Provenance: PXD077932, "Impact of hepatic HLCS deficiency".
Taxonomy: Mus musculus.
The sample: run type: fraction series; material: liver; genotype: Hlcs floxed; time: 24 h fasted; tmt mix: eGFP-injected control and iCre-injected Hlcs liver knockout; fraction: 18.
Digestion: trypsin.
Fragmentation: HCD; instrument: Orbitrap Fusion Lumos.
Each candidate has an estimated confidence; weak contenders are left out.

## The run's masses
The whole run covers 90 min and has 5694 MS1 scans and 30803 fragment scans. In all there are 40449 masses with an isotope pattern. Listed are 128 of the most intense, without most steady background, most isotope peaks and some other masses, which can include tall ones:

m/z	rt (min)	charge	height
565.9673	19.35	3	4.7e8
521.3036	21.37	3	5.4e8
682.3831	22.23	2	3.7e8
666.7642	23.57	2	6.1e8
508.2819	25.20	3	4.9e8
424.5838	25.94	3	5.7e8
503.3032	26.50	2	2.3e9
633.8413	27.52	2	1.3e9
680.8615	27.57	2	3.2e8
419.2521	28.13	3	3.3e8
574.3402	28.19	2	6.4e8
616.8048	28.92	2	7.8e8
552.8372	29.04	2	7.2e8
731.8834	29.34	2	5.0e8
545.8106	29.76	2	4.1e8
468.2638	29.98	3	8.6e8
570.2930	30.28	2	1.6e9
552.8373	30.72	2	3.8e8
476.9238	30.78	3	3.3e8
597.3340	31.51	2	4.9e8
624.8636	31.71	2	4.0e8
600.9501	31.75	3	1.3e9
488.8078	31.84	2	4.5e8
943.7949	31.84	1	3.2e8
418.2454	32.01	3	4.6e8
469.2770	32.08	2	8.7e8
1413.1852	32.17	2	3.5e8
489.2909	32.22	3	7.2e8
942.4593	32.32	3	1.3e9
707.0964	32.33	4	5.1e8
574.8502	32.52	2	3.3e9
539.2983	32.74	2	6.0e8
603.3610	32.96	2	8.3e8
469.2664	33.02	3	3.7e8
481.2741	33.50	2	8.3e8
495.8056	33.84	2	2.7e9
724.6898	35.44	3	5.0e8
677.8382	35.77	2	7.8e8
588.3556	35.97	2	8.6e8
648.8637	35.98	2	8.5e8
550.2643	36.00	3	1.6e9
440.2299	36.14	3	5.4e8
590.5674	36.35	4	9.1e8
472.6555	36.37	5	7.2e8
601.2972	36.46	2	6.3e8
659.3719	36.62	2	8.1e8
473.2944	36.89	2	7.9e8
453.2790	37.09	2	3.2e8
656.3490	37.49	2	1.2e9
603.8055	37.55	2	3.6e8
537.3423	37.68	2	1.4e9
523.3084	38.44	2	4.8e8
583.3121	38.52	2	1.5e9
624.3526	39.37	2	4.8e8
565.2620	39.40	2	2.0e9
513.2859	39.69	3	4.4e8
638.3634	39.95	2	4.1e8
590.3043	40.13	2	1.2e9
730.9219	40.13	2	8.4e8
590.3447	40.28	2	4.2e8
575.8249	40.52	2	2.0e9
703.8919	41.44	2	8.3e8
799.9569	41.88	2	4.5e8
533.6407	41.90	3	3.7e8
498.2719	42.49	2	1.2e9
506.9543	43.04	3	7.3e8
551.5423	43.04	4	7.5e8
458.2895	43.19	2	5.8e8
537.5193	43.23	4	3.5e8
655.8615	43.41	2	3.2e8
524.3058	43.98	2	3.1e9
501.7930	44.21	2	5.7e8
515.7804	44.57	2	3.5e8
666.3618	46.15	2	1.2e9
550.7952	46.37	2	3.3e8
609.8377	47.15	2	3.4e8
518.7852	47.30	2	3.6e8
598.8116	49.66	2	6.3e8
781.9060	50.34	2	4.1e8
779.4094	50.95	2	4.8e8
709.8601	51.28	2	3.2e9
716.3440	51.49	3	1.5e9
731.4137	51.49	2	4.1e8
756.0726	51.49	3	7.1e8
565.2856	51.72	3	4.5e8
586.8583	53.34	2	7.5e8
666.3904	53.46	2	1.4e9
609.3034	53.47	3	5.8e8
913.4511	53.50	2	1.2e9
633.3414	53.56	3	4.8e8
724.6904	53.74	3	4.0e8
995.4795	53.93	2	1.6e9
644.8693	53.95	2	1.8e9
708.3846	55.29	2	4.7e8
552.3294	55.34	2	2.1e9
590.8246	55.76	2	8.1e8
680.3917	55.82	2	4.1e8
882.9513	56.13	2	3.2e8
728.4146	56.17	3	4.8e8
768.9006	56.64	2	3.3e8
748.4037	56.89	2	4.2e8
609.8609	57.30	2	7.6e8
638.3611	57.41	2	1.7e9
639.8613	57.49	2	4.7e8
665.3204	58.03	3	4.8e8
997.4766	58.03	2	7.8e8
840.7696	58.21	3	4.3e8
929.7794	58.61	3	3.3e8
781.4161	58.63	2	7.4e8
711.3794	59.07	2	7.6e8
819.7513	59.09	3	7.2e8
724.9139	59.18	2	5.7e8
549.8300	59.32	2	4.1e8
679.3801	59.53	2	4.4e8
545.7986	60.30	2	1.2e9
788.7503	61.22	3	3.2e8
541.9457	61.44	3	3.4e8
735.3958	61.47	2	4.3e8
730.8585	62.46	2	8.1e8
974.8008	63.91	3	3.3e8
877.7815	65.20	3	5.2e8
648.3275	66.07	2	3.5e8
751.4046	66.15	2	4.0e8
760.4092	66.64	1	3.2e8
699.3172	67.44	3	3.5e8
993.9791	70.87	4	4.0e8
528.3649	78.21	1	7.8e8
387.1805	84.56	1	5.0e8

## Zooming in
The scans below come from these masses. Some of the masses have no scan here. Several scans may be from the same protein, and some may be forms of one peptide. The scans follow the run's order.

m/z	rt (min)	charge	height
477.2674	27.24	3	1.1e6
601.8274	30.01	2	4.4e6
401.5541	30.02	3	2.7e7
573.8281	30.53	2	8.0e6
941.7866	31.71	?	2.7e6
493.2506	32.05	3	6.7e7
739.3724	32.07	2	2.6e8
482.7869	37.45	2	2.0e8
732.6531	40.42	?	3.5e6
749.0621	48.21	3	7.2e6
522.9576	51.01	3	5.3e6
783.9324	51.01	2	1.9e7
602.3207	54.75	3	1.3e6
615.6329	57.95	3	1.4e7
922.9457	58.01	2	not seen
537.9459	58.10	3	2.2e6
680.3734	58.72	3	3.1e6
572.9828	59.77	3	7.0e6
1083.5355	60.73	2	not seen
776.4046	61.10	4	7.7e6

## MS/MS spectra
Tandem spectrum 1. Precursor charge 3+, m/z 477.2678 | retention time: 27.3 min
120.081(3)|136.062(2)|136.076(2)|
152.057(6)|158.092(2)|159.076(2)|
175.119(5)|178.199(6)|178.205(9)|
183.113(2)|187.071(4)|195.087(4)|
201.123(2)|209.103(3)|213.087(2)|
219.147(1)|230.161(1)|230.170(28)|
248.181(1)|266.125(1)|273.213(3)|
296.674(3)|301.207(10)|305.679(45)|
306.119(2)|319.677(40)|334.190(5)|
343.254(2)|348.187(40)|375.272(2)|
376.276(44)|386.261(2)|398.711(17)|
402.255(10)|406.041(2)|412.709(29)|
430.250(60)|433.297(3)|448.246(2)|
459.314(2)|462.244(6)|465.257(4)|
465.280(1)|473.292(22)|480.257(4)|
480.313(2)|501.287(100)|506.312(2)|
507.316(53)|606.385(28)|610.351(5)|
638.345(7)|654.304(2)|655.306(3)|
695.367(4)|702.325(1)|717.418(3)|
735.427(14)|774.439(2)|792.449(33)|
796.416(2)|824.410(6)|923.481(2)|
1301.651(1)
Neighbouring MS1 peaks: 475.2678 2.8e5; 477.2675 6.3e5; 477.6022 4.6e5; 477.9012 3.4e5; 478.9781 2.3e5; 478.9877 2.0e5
Best match: [TMT6plex]-AEAHGEVMK[TMT6plex]
Match confidence: confident
Alternatives: none found
From: Family with sequence similarity 98, member C (Fam98c, E9PYD1)
Ions assigned:
376.276  y(1)
507.316  y(2)
606.385  y(3)
735.427  y(4)
792.449  y(5)
465.257  y(6)++
301.207  b(1)
430.250  b(2)
501.287  b(3)
638.345  b(4)
319.677  b(4)++
695.367  b(5)
348.187  b(5)++
824.410  b(6)
412.709  b(6)++
923.481  b(7)
462.244  b(7)++
717.418  y(4)-H2O
774.439  y(5)-H2O
273.213  a(1)
402.255  a(2)
473.292  a(3)
610.351  a(4)
796.416  a(6)
159.076  internal GE-CO
187.071  internal GE
195.087  internal HG
209.103  internal AH
266.125  internal AHG
230.170  cleaved tag

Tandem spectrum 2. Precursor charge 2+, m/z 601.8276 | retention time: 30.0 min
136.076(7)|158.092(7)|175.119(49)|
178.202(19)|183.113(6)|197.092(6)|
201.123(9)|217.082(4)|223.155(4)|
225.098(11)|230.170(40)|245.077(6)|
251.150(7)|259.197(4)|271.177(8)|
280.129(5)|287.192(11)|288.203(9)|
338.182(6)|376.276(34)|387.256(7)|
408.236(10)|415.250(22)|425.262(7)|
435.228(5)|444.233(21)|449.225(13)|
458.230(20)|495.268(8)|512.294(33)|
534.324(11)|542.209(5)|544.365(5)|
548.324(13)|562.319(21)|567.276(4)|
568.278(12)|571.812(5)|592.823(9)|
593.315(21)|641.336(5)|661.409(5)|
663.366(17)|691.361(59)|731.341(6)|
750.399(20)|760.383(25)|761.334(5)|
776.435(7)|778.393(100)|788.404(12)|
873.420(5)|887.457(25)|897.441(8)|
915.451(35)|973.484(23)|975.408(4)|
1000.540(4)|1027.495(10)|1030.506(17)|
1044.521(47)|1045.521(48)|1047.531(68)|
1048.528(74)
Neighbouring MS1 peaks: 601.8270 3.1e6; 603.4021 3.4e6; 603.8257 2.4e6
Best match: [TMT6plex]-GQFESHLR
Match confidence: confident
Alternatives: none found
From: Acid ceramidase (Asah1, Q9WV54)
Ions assigned:
175.119  y(1)
288.203  y(2)
425.262  y(3)
512.294  y(4)
641.336  y(5)
788.404  y(6)
287.192  b(1)
415.250  b(2)
562.319  b(3)
691.361  b(4)
778.393  b(5)
915.451  b(6)
458.230  b(6)++
158.092  y(1)-NH3
271.177  y(2)-NH3
408.236  y(3)-NH3
495.268  y(4)-NH3
760.383  b(5)-H2O
897.441  b(6)-H2O
449.225  b(6)-H2O++
259.197  a(1)
387.256  a(2)
534.324  a(3)
663.366  a(4)
750.399  a(5)
887.457  a(6)
592.823  p-H2O++
593.315  p-NH3++
217.082  internal ES
223.155  internal HL-CO
225.098  internal SH
251.150  internal HL
338.182  internal SHL
230.170  cleaved tag

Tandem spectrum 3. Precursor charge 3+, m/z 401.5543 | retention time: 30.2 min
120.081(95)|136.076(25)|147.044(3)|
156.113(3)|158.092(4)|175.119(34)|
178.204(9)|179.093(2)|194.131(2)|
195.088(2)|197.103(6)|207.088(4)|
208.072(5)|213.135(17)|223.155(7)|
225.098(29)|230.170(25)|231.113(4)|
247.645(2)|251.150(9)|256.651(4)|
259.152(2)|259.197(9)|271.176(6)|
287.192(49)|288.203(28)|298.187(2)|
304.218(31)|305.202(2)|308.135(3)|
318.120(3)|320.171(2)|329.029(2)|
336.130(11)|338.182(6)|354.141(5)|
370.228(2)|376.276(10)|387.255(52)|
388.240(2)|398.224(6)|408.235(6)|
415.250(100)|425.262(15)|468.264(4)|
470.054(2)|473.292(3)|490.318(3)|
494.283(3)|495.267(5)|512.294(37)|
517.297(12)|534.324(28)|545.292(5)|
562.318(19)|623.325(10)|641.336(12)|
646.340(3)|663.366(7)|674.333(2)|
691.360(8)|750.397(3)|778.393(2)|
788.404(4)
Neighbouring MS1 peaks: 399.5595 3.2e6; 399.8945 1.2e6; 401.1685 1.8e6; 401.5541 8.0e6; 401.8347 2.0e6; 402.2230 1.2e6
The same neutral mass as scan 2, in a different charge state and at about the same time. Shared peaks include scan 2's b(4), b(5), y(1), y(2), y(3), y(4), y(5) and y(6).
Best match: [TMT6plex]-GQFESHLR
Match confidence: confident
Alternatives: none found
From: Acid ceramidase (Asah1, Q9WV54)
Ions assigned:
175.119  y(1)
288.203  y(2)
425.262  y(3)
213.135  y(3)++
512.294  y(4)
256.651  y(4)++
641.336  y(5)
788.404  y(6)
287.192  b(1)
415.250  b(2)
562.318  b(3)
691.360  b(4)
778.393  b(5)
158.092  y(1)-NH3
271.176  y(2)-NH3
408.235  y(3)-NH3
494.283  y(4)-H2O
495.267  y(4)-NH3
247.645  y(4)-H2O++
623.325  y(5)-H2O
398.224  b(2)-NH3
545.292  b(3)-NH3
674.333  b(4)-NH3
259.197  a(1)
387.255  a(2)
534.324  a(3)
663.366  a(4)
750.397  a(5)
197.103  internal SH-CO
207.088  internal SH-H2O
223.155  internal HL-CO
225.098  internal SH
251.150  internal HL
320.171  internal SHL-H2O
336.130  internal ESH-H2O
338.182  internal SHL
354.141  internal ESH
120.081  immonium F
230.170  cleaved tag

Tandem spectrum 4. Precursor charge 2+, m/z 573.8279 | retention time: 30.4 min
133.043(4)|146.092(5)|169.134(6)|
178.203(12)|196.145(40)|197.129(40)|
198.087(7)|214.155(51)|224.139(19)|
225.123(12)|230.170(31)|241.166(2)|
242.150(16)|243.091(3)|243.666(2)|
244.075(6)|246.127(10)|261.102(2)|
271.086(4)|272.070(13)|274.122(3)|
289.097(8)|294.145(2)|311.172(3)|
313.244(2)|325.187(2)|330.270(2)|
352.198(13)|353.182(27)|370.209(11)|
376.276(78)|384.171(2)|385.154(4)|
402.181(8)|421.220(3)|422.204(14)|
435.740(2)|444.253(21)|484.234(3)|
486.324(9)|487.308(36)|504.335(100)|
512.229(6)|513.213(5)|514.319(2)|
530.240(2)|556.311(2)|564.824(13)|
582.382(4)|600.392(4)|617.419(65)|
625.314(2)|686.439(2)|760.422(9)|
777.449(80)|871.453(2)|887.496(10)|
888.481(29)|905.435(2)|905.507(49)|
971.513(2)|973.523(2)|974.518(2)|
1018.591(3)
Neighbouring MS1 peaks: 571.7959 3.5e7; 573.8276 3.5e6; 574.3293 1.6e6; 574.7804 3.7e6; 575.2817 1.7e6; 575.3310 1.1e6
Best match: QIQC[Carbamidomethyl]LQK[TMT6plex]
Match confidence: confident
Alternatives: none found
From: cAMP-dependent protein kinase type I-alpha regulatory subunit (Prkar1a, Q9DBC7)
Ions assigned:
376.276  y(1)
504.335  y(2)
617.419  y(3)
777.449  y(4)
905.507  y(5)
1018.591  y(6)
242.150  b(2)
370.209  b(3)
530.240  b(4)
486.324  y(2)-H2O
487.308  y(2)-NH3
600.392  y(3)-NH3
760.422  y(4)-NH3
888.481  y(5)-NH3
224.139  b(2)-H2O
225.123  b(2)-NH3
352.198  b(3)-H2O
353.182  b(3)-NH3
512.229  b(4)-H2O
513.213  b(4)-NH3
625.314  b(5)-H2O
214.155  a(2)
564.824  p-H2O++
246.127  internal C[Carbamidomethyl]L-CO
261.102  internal QC[Carbamidomethyl]-CO
274.122  internal C[Carbamidomethyl]L
289.097  internal QC[Carbamidomethyl]
402.181  internal IQC[Carbamidomethyl]
133.043  immonium C(cam)
230.170  cleaved tag

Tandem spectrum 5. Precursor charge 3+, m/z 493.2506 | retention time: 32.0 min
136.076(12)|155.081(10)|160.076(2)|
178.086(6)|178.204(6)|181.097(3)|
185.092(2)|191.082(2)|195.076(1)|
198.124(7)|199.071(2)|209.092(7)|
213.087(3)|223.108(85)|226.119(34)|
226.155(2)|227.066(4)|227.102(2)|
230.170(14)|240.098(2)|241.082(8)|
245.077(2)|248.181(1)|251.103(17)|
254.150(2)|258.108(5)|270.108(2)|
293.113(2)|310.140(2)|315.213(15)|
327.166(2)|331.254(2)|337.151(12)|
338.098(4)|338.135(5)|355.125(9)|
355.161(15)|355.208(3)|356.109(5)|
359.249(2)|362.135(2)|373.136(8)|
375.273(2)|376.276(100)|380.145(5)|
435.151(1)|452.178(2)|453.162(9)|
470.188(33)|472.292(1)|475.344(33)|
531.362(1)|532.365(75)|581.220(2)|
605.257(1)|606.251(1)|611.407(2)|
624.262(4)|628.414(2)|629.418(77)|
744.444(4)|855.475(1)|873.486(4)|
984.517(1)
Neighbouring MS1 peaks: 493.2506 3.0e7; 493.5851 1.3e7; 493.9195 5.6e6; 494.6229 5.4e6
Best match: SYEPQEDPGVK[TMT6plex]
Match confidence: confident
Alternatives: none found
From: Transaldolase (Taldo1, Q93092)
Ions assigned:
376.276  y(1)
475.344  y(2)
532.365  y(3)
629.418  y(4)
315.213  y(4)++
744.444  y(5)
873.486  y(6)
251.103  b(2)
380.145  b(3)
605.257  b(5)
359.249  y(1)-NH3
611.407  y(4)-H2O
855.475  y(6)-H2O
984.517  y(7)-NH3
362.135  b(3)-H2O
223.108  a(2)
155.081  internal PG
185.092  internal DP-CO
198.124  internal PQ-CO
209.092  internal EP-H2O
213.087  internal DP
226.119  internal PQ
227.066  internal ED-H2O
227.102  internal EP
240.098  internal QE-H2O
245.077  internal ED
254.150  internal PGV
258.108  internal QE
270.108  internal DPG
293.113  internal YE
337.151  internal EPQ-H2O
355.125  internal QED-H2O
355.161  internal EPQ
373.136  internal QED
470.188  internal PQED
624.262  internal PQEDPG
136.076  immonium Y
230.170  cleaved tag

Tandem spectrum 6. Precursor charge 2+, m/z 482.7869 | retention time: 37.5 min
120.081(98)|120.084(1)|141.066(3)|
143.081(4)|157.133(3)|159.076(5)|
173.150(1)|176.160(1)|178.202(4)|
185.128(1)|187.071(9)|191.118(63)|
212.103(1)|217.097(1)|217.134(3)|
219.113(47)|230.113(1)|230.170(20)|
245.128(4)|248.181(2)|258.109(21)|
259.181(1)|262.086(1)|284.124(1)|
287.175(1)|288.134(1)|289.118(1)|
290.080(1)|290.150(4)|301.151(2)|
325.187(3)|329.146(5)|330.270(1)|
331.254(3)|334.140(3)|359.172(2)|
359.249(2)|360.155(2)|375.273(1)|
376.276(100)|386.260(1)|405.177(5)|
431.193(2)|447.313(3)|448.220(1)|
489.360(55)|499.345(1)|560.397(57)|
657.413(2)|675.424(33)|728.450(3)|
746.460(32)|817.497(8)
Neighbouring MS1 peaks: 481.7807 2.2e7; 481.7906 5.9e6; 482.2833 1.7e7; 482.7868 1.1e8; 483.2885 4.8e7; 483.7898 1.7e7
Best match: FAADAIK[TMT6plex]
Match confidence: confident
Alternatives: none found
From: Transaldolase (Taldo1, Q93092)
Ions assigned:
376.276  y(1)
489.360  y(2)
560.397  y(3)
675.424  y(4)
746.460  y(5)
817.497  y(6)
219.113  b(2)
290.150  b(3)
405.177  b(4)
359.249  y(1)-NH3
657.413  y(4)-H2O
728.450  y(5)-H2O
191.118  a(2)
143.081  internal AA
157.133  internal AI-CO
159.076  internal AD-CO
185.128  internal AI
187.071  internal AD
258.109  internal AAD
329.146  internal AADA
120.081  immonium F
230.170  cleaved tag

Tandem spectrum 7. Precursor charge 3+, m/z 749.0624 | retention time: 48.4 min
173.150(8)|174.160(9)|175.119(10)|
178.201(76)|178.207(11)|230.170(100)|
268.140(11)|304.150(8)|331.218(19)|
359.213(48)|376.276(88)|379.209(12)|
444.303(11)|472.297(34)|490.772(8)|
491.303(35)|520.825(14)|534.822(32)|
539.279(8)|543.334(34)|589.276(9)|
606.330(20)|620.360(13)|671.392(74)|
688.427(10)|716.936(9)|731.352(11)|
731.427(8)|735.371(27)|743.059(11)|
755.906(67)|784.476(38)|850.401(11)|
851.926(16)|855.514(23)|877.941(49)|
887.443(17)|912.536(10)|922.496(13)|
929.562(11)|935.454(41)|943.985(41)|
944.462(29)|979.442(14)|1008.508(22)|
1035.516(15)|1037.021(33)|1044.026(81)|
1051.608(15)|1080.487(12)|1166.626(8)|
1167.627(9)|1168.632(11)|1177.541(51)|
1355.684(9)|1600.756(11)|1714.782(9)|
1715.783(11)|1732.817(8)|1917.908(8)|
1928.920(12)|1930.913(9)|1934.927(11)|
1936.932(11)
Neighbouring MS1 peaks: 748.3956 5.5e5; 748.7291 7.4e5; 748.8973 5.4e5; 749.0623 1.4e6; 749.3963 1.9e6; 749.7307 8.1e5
Best match: [TMT6plex]-ELAQIAGRPTEDEDDK[TMT6plex]
Match confidence: confident
Alternatives: none found
From: Protein phosphatase 1G (Ppm1g, Q61074)
Ions assigned:
376.276  y(1)
491.303  y(2)
606.330  y(3)
735.371  y(4)
850.401  y(5)
979.442  y(6)
1080.487  y(7)
1177.541  y(8)
589.276  y(8)++
731.352  y(11)++
851.926  y(13)++
887.443  y(14)++
943.985  y(15)++
359.213  b(1)
472.297  b(2)
543.334  b(3)
671.392  b(4)
784.476  b(5)
855.514  b(6)
912.536  b(7)
534.822  b(8)++
755.906  b(12)++
877.941  b(14)++
935.454  b(15)++
1051.608  b(8)-NH3
331.218  a(1)
444.303  a(2)
743.059  p-H2O+++
230.170  cleaved tag

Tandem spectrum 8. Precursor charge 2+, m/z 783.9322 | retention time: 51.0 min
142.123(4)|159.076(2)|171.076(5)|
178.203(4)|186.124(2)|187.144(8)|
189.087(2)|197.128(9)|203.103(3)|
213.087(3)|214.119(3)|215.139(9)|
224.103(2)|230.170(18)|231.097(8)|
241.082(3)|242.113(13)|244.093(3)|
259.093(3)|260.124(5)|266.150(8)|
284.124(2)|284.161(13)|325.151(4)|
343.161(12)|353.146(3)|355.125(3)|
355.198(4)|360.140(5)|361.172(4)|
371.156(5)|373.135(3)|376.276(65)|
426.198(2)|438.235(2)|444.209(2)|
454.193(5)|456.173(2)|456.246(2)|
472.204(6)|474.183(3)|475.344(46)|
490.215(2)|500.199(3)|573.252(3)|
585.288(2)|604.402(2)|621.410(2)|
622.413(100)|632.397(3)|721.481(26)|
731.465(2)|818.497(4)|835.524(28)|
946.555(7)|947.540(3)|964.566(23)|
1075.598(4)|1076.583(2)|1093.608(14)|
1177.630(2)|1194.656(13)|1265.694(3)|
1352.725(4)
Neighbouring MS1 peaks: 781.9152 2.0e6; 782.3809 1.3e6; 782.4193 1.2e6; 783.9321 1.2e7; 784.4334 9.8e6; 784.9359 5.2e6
Best match: ITSATEENVFVK[TMT6plex]
Match confidence: confident
Alternatives: none found
From: Complement C5 (C5, P06684)
Ions assigned:
376.276  y(1)
475.344  y(2)
622.413  y(3)
721.481  y(4)
835.524  y(5)
964.566  y(6)
1093.608  y(7)
1194.656  y(8)
1265.694  y(9)
1352.725  y(10)
215.139  b(2)
604.402  y(3)-H2O
818.497  y(5)-NH3
946.555  y(6)-H2O
947.540  y(6)-NH3
1075.598  y(7)-H2O
1076.583  y(7)-NH3
1177.630  y(8)-NH3
197.128  b(2)-H2O
284.161  b(3)-H2O
355.198  b(4)-H2O
456.246  b(5)-H2O
585.288  b(6)-H2O
187.144  a(2)
159.076  internal SA
171.076  internal TS-H2O
186.124  internal NV-CO
189.087  internal TS
203.103  internal TE-CO
213.087  internal TE-H2O
214.119  internal NV
231.097  internal TE
241.082  internal EE-H2O
242.113  internal TSA-H2O
244.093  internal EN
259.093  internal EE
260.124  internal TSA
325.151  internal ENV-H2O
343.161  internal ENV
355.125  internal EEN-H2O
360.140  internal TEE
361.172  internal TSAT
373.135  internal EEN
472.204  internal EENV
474.183  internal TEEN
230.170  cleaved tag

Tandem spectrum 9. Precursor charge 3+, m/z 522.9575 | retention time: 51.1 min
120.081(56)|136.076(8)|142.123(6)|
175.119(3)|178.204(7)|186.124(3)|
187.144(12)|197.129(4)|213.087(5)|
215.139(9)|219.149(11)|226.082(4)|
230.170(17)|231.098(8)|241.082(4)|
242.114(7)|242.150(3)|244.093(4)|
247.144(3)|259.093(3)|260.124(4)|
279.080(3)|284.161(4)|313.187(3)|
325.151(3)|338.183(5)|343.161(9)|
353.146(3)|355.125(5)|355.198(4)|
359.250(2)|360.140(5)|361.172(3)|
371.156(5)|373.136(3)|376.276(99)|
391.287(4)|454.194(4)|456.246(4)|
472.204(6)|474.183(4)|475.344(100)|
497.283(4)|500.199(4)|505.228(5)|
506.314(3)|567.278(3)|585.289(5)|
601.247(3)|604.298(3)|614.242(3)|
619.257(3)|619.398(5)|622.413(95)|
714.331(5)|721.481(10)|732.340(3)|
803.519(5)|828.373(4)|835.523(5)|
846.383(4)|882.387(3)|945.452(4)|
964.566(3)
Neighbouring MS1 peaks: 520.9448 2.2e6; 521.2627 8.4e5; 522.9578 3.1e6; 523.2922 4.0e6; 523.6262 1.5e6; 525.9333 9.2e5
Same neutral mass as scan 8, at another charge and at about the same time. The peaks in common include that scan's b(2), y(1), y(2), y(3), y(4), y(5) and y(6).
Best match: ITSATEENVFVK[TMT6plex]
Match confidence: confident
Alternatives: none found
From: Complement C5 (C5, P06684)
Ions assigned:
376.276  y(1)
475.344  y(2)
622.413  y(3)
721.481  y(4)
835.523  y(5)
964.566  y(6)
215.139  b(2)
732.340  b(7)
846.383  b(8)
945.452  b(9)
359.250  y(1)-NH3
197.129  b(2)-H2O
284.161  b(3)-H2O
355.198  b(4)-H2O
456.246  b(5)-H2O
585.289  b(6)-H2O
714.331  b(7)-H2O
828.373  b(8)-H2O
187.144  a(2)
213.087  internal TE-H2O
219.149  internal VF-CO
226.082  internal EN-H2O
231.098  internal TE
241.082  internal EE-H2O
242.114  internal TSA-H2O
244.093  internal EN
247.144  internal VF
259.093  internal EE
260.124  internal TSA
325.151  internal ENV-H2O
343.161  internal ENV
355.125  internal EEN-H2O
360.140  internal TEE
361.172  internal TSAT
373.136  internal EEN
472.204  internal EENV
474.183  internal TEEN
120.081  immonium F
230.170  cleaved tag

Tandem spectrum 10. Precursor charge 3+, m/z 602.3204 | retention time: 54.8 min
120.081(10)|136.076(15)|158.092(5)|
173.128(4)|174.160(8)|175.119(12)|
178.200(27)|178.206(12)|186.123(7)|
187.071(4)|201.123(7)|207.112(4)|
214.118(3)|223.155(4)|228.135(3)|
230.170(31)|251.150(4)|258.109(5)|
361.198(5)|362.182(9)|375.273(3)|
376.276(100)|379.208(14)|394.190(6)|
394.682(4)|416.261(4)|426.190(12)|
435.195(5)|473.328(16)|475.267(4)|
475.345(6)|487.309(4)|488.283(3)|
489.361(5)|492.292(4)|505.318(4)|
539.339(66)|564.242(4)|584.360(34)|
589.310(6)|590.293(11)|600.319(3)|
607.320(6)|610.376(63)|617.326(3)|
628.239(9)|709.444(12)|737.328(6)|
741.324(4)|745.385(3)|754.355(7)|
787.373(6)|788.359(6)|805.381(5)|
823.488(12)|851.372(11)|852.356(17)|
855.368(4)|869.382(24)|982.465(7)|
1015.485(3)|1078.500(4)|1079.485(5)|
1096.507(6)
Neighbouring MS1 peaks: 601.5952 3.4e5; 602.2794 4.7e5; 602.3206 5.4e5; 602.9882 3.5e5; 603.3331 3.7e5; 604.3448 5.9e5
Best match: QIHLDM[Oxidation]DINVAYK[TMT6plex]
Match confidence: confident
Alternatives: none found
From: Complement C5 (C5, P06684)
Ions assigned:
376.276  y(1)
539.339  y(2)
610.376  y(3)
709.444  y(4)
823.488  y(5)
379.208  b(3)
492.292  b(4)
607.320  b(5)
754.355  b(6)
869.382  b(7)
435.195  b(7)++
982.465  b(8)
1096.507  b(9)
361.198  b(3)-H2O
362.182  b(3)-NH3
475.267  b(4)-NH3
589.310  b(5)-H2O
590.293  b(5)-NH3
737.328  b(6)-NH3
805.381  b(7)-CH4SO
851.372  b(7)-H2O
852.356  b(7)-NH3
426.190  b(7)-H2O++
1078.500  b(9)-H2O
1079.485  b(9)-NH3
186.123  internal NV-CO
214.118  internal NV
223.155  internal IH-CO
228.135  internal IN
251.150  internal IH
136.076  immonium Y
230.170  cleaved tag

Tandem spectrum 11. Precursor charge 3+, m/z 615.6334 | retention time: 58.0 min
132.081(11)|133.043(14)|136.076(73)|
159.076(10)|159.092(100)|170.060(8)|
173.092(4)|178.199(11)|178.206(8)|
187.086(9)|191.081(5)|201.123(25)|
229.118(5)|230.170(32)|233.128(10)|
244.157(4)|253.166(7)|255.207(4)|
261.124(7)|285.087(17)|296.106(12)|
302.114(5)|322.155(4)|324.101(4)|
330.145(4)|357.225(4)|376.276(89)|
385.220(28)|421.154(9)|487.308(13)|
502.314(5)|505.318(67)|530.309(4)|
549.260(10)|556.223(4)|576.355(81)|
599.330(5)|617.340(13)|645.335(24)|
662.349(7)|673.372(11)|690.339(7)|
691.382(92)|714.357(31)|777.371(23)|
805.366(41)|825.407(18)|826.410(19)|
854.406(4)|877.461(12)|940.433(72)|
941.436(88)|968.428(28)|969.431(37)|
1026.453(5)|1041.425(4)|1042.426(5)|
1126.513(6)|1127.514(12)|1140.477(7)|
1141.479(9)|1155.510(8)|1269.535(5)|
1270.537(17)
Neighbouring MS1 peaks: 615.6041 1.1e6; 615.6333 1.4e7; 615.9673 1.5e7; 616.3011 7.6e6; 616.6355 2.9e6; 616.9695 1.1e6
Best match: DIRPYC[Carbamidomethyl]YWDAEK[TMT6plex]
Match confidence: confident
Alternatives: none found
From: Aspartate aminotransferase, cytoplasmic (Got1, P05201)
Ions assigned:
376.276  y(1)
505.318  y(2)
253.166  y(2)++
576.355  y(3)
691.382  y(4)
877.461  y(5)
229.118  b(2)
385.220  b(3)
645.335  b(5)
805.366  b(6)
968.428  b(7)
1269.535  b(9)
487.308  y(2)-H2O
244.157  y(2)-H2O++
673.372  y(4)-H2O
233.128  b(4)-NH3++
201.123  a(2)
357.225  a(3)
617.340  a(5)
777.371  a(6)
940.433  a(7)
261.124  internal PY
296.106  internal YC[Carbamidomethyl]-CO
302.114  internal WD
324.101  internal YC[Carbamidomethyl]
421.154  internal PYC[Carbamidomethyl]
530.309  internal IRPY
133.043  immonium C(cam)
136.076  immonium Y
159.092  immonium W
230.170  cleaved tag

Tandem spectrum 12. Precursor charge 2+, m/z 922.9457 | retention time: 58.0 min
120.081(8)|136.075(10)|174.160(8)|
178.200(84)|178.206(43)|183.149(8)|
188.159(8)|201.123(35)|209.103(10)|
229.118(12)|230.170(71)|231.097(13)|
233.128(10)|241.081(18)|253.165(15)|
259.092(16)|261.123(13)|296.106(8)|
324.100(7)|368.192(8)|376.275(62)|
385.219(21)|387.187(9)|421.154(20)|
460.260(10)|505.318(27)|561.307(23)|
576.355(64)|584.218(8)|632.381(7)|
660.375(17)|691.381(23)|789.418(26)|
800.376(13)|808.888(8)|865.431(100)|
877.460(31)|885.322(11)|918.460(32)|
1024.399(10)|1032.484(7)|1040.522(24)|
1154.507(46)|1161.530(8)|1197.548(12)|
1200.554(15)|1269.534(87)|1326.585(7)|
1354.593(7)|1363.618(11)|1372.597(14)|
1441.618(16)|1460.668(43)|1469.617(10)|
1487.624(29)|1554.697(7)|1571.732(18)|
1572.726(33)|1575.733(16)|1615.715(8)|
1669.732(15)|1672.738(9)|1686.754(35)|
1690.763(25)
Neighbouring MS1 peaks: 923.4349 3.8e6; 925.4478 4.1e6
Same neutral mass as scan 11, in a different charge state and at about the same time. Recurring here: that scan's b(2), b(3), b(9), y(1), y(2), y(3), y(4) and y(5).
Best match: DIRPYC[Carbamidomethyl]YWDAEK[TMT6plex]
Match confidence: confident
Alternatives: none found
From: Aspartate aminotransferase, cytoplasmic (Got1, P05201)
Ions assigned:
376.275  y(1)
505.318  y(2)
576.355  y(3)
691.381  y(4)
877.460  y(5)
1040.522  y(6)
1200.554  y(7)
1363.618  y(8)
1460.668  y(9)
808.888  y(10)++
865.431  y(11)++
229.118  b(2)
385.219  b(3)
1154.507  b(8)
1269.534  b(9)
1469.617  b(11)
800.376  y(10)-NH3++
368.192  b(3)-NH3
201.123  a(2)
1441.618  a(11)
233.128  internal PY-CO
261.123  internal PY
296.106  internal YC[Carbamidomethyl]-CO
324.100  internal YC[Carbamidomethyl]
421.154  internal PYC[Carbamidomethyl]
584.218  internal PYC[Carbamidomethyl]Y
885.322  internal PYC[Carbamidomethyl]YWD
136.075  immonium Y
230.170  cleaved tag

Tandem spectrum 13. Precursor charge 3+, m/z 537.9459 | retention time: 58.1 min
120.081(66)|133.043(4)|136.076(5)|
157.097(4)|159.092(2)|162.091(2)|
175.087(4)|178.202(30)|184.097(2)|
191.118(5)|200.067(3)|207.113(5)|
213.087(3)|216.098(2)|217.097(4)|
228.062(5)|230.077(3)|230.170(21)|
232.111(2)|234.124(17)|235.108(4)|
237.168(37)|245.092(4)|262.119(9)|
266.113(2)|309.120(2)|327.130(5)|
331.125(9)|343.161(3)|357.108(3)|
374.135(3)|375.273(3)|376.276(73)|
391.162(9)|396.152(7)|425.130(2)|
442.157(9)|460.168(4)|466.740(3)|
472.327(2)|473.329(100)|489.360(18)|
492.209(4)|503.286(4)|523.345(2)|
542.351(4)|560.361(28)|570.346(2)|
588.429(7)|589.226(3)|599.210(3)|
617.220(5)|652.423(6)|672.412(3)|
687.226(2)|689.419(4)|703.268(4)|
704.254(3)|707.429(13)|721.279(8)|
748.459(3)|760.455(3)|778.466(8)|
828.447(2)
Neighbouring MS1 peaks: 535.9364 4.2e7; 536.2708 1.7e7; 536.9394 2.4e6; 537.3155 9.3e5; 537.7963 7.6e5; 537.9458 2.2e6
Best match: NFETNDLAFSPK[TMT6plex]
Match confidence: confident
Alternatives: none found
From: 2-Hydroxyacid oxidase 1 (Hao1, Q9WU19)
Ions assigned:
376.276  y(1)
473.329  y(2)
237.168  y(2)++
560.361  y(3)
707.429  y(4)
778.466  y(5)
262.119  b(2)
391.162  b(3)
492.209  b(4)
721.279  b(6)
542.351  y(3)-H2O
689.419  y(4)-H2O
760.455  y(5)-H2O
245.092  b(2)-NH3
374.135  b(3)-NH3
589.226  b(5)-NH3
703.268  b(6)-H2O
704.254  b(6)-NH3
234.124  a(2)
207.113  internal FS-CO
216.098  internal TN
217.097  internal FS-H2O
230.077  internal ND
235.108  internal FS
331.125  internal TND
343.161  internal NDL
460.168  internal ETND
120.081  immonium F
230.170  cleaved tag

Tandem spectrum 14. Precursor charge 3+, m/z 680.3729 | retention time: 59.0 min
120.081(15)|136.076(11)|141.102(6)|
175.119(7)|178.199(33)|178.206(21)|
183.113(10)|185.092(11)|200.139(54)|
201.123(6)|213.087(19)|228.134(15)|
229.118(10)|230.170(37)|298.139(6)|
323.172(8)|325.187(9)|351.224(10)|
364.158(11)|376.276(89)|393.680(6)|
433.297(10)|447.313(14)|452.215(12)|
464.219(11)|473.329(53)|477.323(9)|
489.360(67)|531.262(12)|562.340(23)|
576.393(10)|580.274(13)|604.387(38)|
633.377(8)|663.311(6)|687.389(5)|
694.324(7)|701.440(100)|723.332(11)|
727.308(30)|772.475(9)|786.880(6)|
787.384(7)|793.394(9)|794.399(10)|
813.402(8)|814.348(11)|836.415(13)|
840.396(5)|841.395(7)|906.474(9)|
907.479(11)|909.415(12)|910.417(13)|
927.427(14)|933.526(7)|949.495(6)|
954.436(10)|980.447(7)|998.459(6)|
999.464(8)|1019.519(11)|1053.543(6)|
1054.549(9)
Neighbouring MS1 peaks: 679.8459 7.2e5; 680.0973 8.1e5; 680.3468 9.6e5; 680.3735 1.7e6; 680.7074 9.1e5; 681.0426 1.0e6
Best match: NLPPQEQM[Oxidation]ISALPDIK[TMT6plex]
Match confidence: fairly confident
Alternatives: none found
From: Protein phosphatase 1G (Ppm1g, Q61074)
Ions assigned:
376.276  y(1)
489.360  y(2)
604.387  y(3)
701.440  y(4)
351.224  y(4)++
228.134  b(2)
325.187  b(3)
954.436  b(8)
200.139  a(2)
323.172  internal PPQ
452.215  internal PPQE
580.274  internal PPQEQ
727.308  internal PPQEQM[Oxidation]
230.170  cleaved tag

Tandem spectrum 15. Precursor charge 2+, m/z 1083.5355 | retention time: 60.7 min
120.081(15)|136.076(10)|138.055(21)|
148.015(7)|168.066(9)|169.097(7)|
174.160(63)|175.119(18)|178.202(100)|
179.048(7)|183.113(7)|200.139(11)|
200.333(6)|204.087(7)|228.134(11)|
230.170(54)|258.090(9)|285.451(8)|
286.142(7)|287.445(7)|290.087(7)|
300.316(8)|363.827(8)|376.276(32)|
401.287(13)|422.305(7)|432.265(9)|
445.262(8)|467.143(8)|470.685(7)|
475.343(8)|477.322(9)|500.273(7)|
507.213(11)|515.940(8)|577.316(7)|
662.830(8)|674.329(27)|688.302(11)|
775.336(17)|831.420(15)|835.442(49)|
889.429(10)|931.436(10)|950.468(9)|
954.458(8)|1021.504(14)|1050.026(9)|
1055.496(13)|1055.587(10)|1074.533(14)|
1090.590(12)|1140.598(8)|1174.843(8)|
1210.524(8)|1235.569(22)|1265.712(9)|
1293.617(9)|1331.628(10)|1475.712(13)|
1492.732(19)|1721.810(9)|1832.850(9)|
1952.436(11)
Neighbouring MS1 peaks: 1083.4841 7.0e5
Best match: [TMT6plex]-SGANDQETLADNIQAFSR
Match confidence: fairly confident
Alternatives: none found
From: 2-Hydroxyacid oxidase 1 (Hao1, Q9WU19)
Ions assigned:
175.119  y(1)
835.442  y(7)
950.468  y(8)
1021.504  y(9)
1492.732  y(13)
1721.810  y(15)
445.262  b(3)
674.329  b(5)
931.436  b(7)
1331.628  b(11)
1475.712  y(13)-NH3
1832.850  y(17)-NH3
1074.533  p-H2O++
120.081  immonium F
230.170  cleaved tag

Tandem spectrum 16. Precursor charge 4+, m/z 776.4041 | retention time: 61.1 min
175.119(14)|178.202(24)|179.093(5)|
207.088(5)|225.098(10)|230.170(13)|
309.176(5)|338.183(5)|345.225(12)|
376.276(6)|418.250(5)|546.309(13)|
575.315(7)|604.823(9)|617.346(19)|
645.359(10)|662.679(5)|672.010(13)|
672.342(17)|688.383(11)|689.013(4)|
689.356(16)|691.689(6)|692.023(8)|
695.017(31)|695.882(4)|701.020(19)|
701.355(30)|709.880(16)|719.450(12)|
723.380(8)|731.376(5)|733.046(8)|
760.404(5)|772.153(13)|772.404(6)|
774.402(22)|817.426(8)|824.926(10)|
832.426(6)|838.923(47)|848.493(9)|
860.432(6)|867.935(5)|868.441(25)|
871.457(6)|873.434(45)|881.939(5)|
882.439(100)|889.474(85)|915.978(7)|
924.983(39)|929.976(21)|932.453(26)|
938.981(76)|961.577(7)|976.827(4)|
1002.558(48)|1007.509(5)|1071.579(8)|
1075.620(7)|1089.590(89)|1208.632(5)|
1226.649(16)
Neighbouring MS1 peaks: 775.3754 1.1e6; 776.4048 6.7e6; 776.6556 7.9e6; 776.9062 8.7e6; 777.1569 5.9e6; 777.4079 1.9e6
Best match: [TMT6plex]-STQAAEDK[TMT6plex]EEESLHSIISNTEAVR
Match confidence: confident
Alternatives: none found
From: Heat shock protein 75 kDa, mitochondrial (Trap1, Q9CQN1)
Ions assigned:
175.119  y(1)
345.225  y(3)
575.315  y(5)
689.356  y(6)
889.474  y(8)
1002.558  y(9)
1089.590  y(10)
1226.649  y(11)
418.250  b(2)
546.309  b(3)
617.346  b(4)
688.383  b(5)
817.426  b(6)
932.453  b(7)
645.359  b(8)++
709.880  b(9)++
774.402  b(10)++
838.923  b(11)++
882.439  b(12)++
938.981  b(13)++
1007.509  b(14)++
672.010  b(14)+++
701.020  b(15)+++
976.827  b(23)+++
871.457  y(8)-H2O
1071.579  y(10)-H2O
1208.632  y(11)-H2O
604.823  y(11)-H2O++
873.434  b(12)-H2O++
929.976  b(13)-H2O++
772.153  p-NH3++++
207.088  internal HS-H2O
225.098  internal HS
338.183  internal SLH
731.376  internal EDK[TMT6plex]E
230.170  cleaved tag
672.342  b(14)+++ isotope
701.355  b(15)+++ isotope
772.404  p-NH3++++ isotope

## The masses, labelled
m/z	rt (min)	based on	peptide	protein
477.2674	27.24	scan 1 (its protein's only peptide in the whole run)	[TMT6plex]-AEAHGEVMK[TMT6plex]	Fam98c (rests on one peptide)
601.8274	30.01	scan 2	[TMT6plex]-GQFESHLR	Asah1
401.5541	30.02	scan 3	[TMT6plex]-GQFESHLR	Asah1
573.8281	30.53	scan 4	QIQC[Carbamidomethyl]LQK[TMT6plex]	Prkar1a
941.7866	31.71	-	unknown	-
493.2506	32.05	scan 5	SYEPQEDPGVK[TMT6plex]	Taldo1
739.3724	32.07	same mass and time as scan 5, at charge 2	SYEPQEDPGVK[TMT6plex]	Taldo1
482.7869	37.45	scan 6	FAADAIK[TMT6plex]	Taldo1
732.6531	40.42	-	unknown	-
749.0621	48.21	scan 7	[TMT6plex]-ELAQIAGRPTEDEDDK[TMT6plex]	Ppm1g
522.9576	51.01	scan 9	ITSATEENVFVK[TMT6plex]	C5
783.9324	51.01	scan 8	ITSATEENVFVK[TMT6plex]	C5
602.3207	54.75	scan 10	QIHLDM[Oxidation]DINVAYK[TMT6plex]	C5
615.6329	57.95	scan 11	DIRPYC[Carbamidomethyl]YWDAEK[TMT6plex]	Got1
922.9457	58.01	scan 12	DIRPYC[Carbamidomethyl]YWDAEK[TMT6plex]	Got1
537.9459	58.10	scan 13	NFETNDLAFSPK[TMT6plex]	Hao1
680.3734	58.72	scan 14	NLPPQEQM[Oxidation]ISALPDIK[TMT6plex]	Ppm1g
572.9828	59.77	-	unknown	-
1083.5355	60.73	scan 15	[TMT6plex]-SGANDQETLADNIQAFSR	Hao1
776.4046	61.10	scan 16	[TMT6plex]-STQAAEDK[TMT6plex]EEESLHSIISNTEAVR	Trap1

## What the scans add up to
- Scans 5 and 6: 2 peptides of Transaldolase (Taldo1, Q93092). These scans cover residues 205-215 and 315-321 of its 337 residues.
- Scans 7 and 14: 2 peptides of Protein phosphatase 1G (Ppm1g, Q61074). These scans cover residues 113-128 and 407-422 of its 542 residues.
- Scans 8, 9 and 10: 2 peptides of Complement C5 (C5, P06684). These scans cover residues 1310-1322 and 1569-1580 of its 1680 residues.
- Scans 13 and 15: 2 peptides of 2-Hydroxyacid oxidase 1 (Hao1, Q9WU19). These scans cover residues 29-46 and 185-196 of its 370 residues.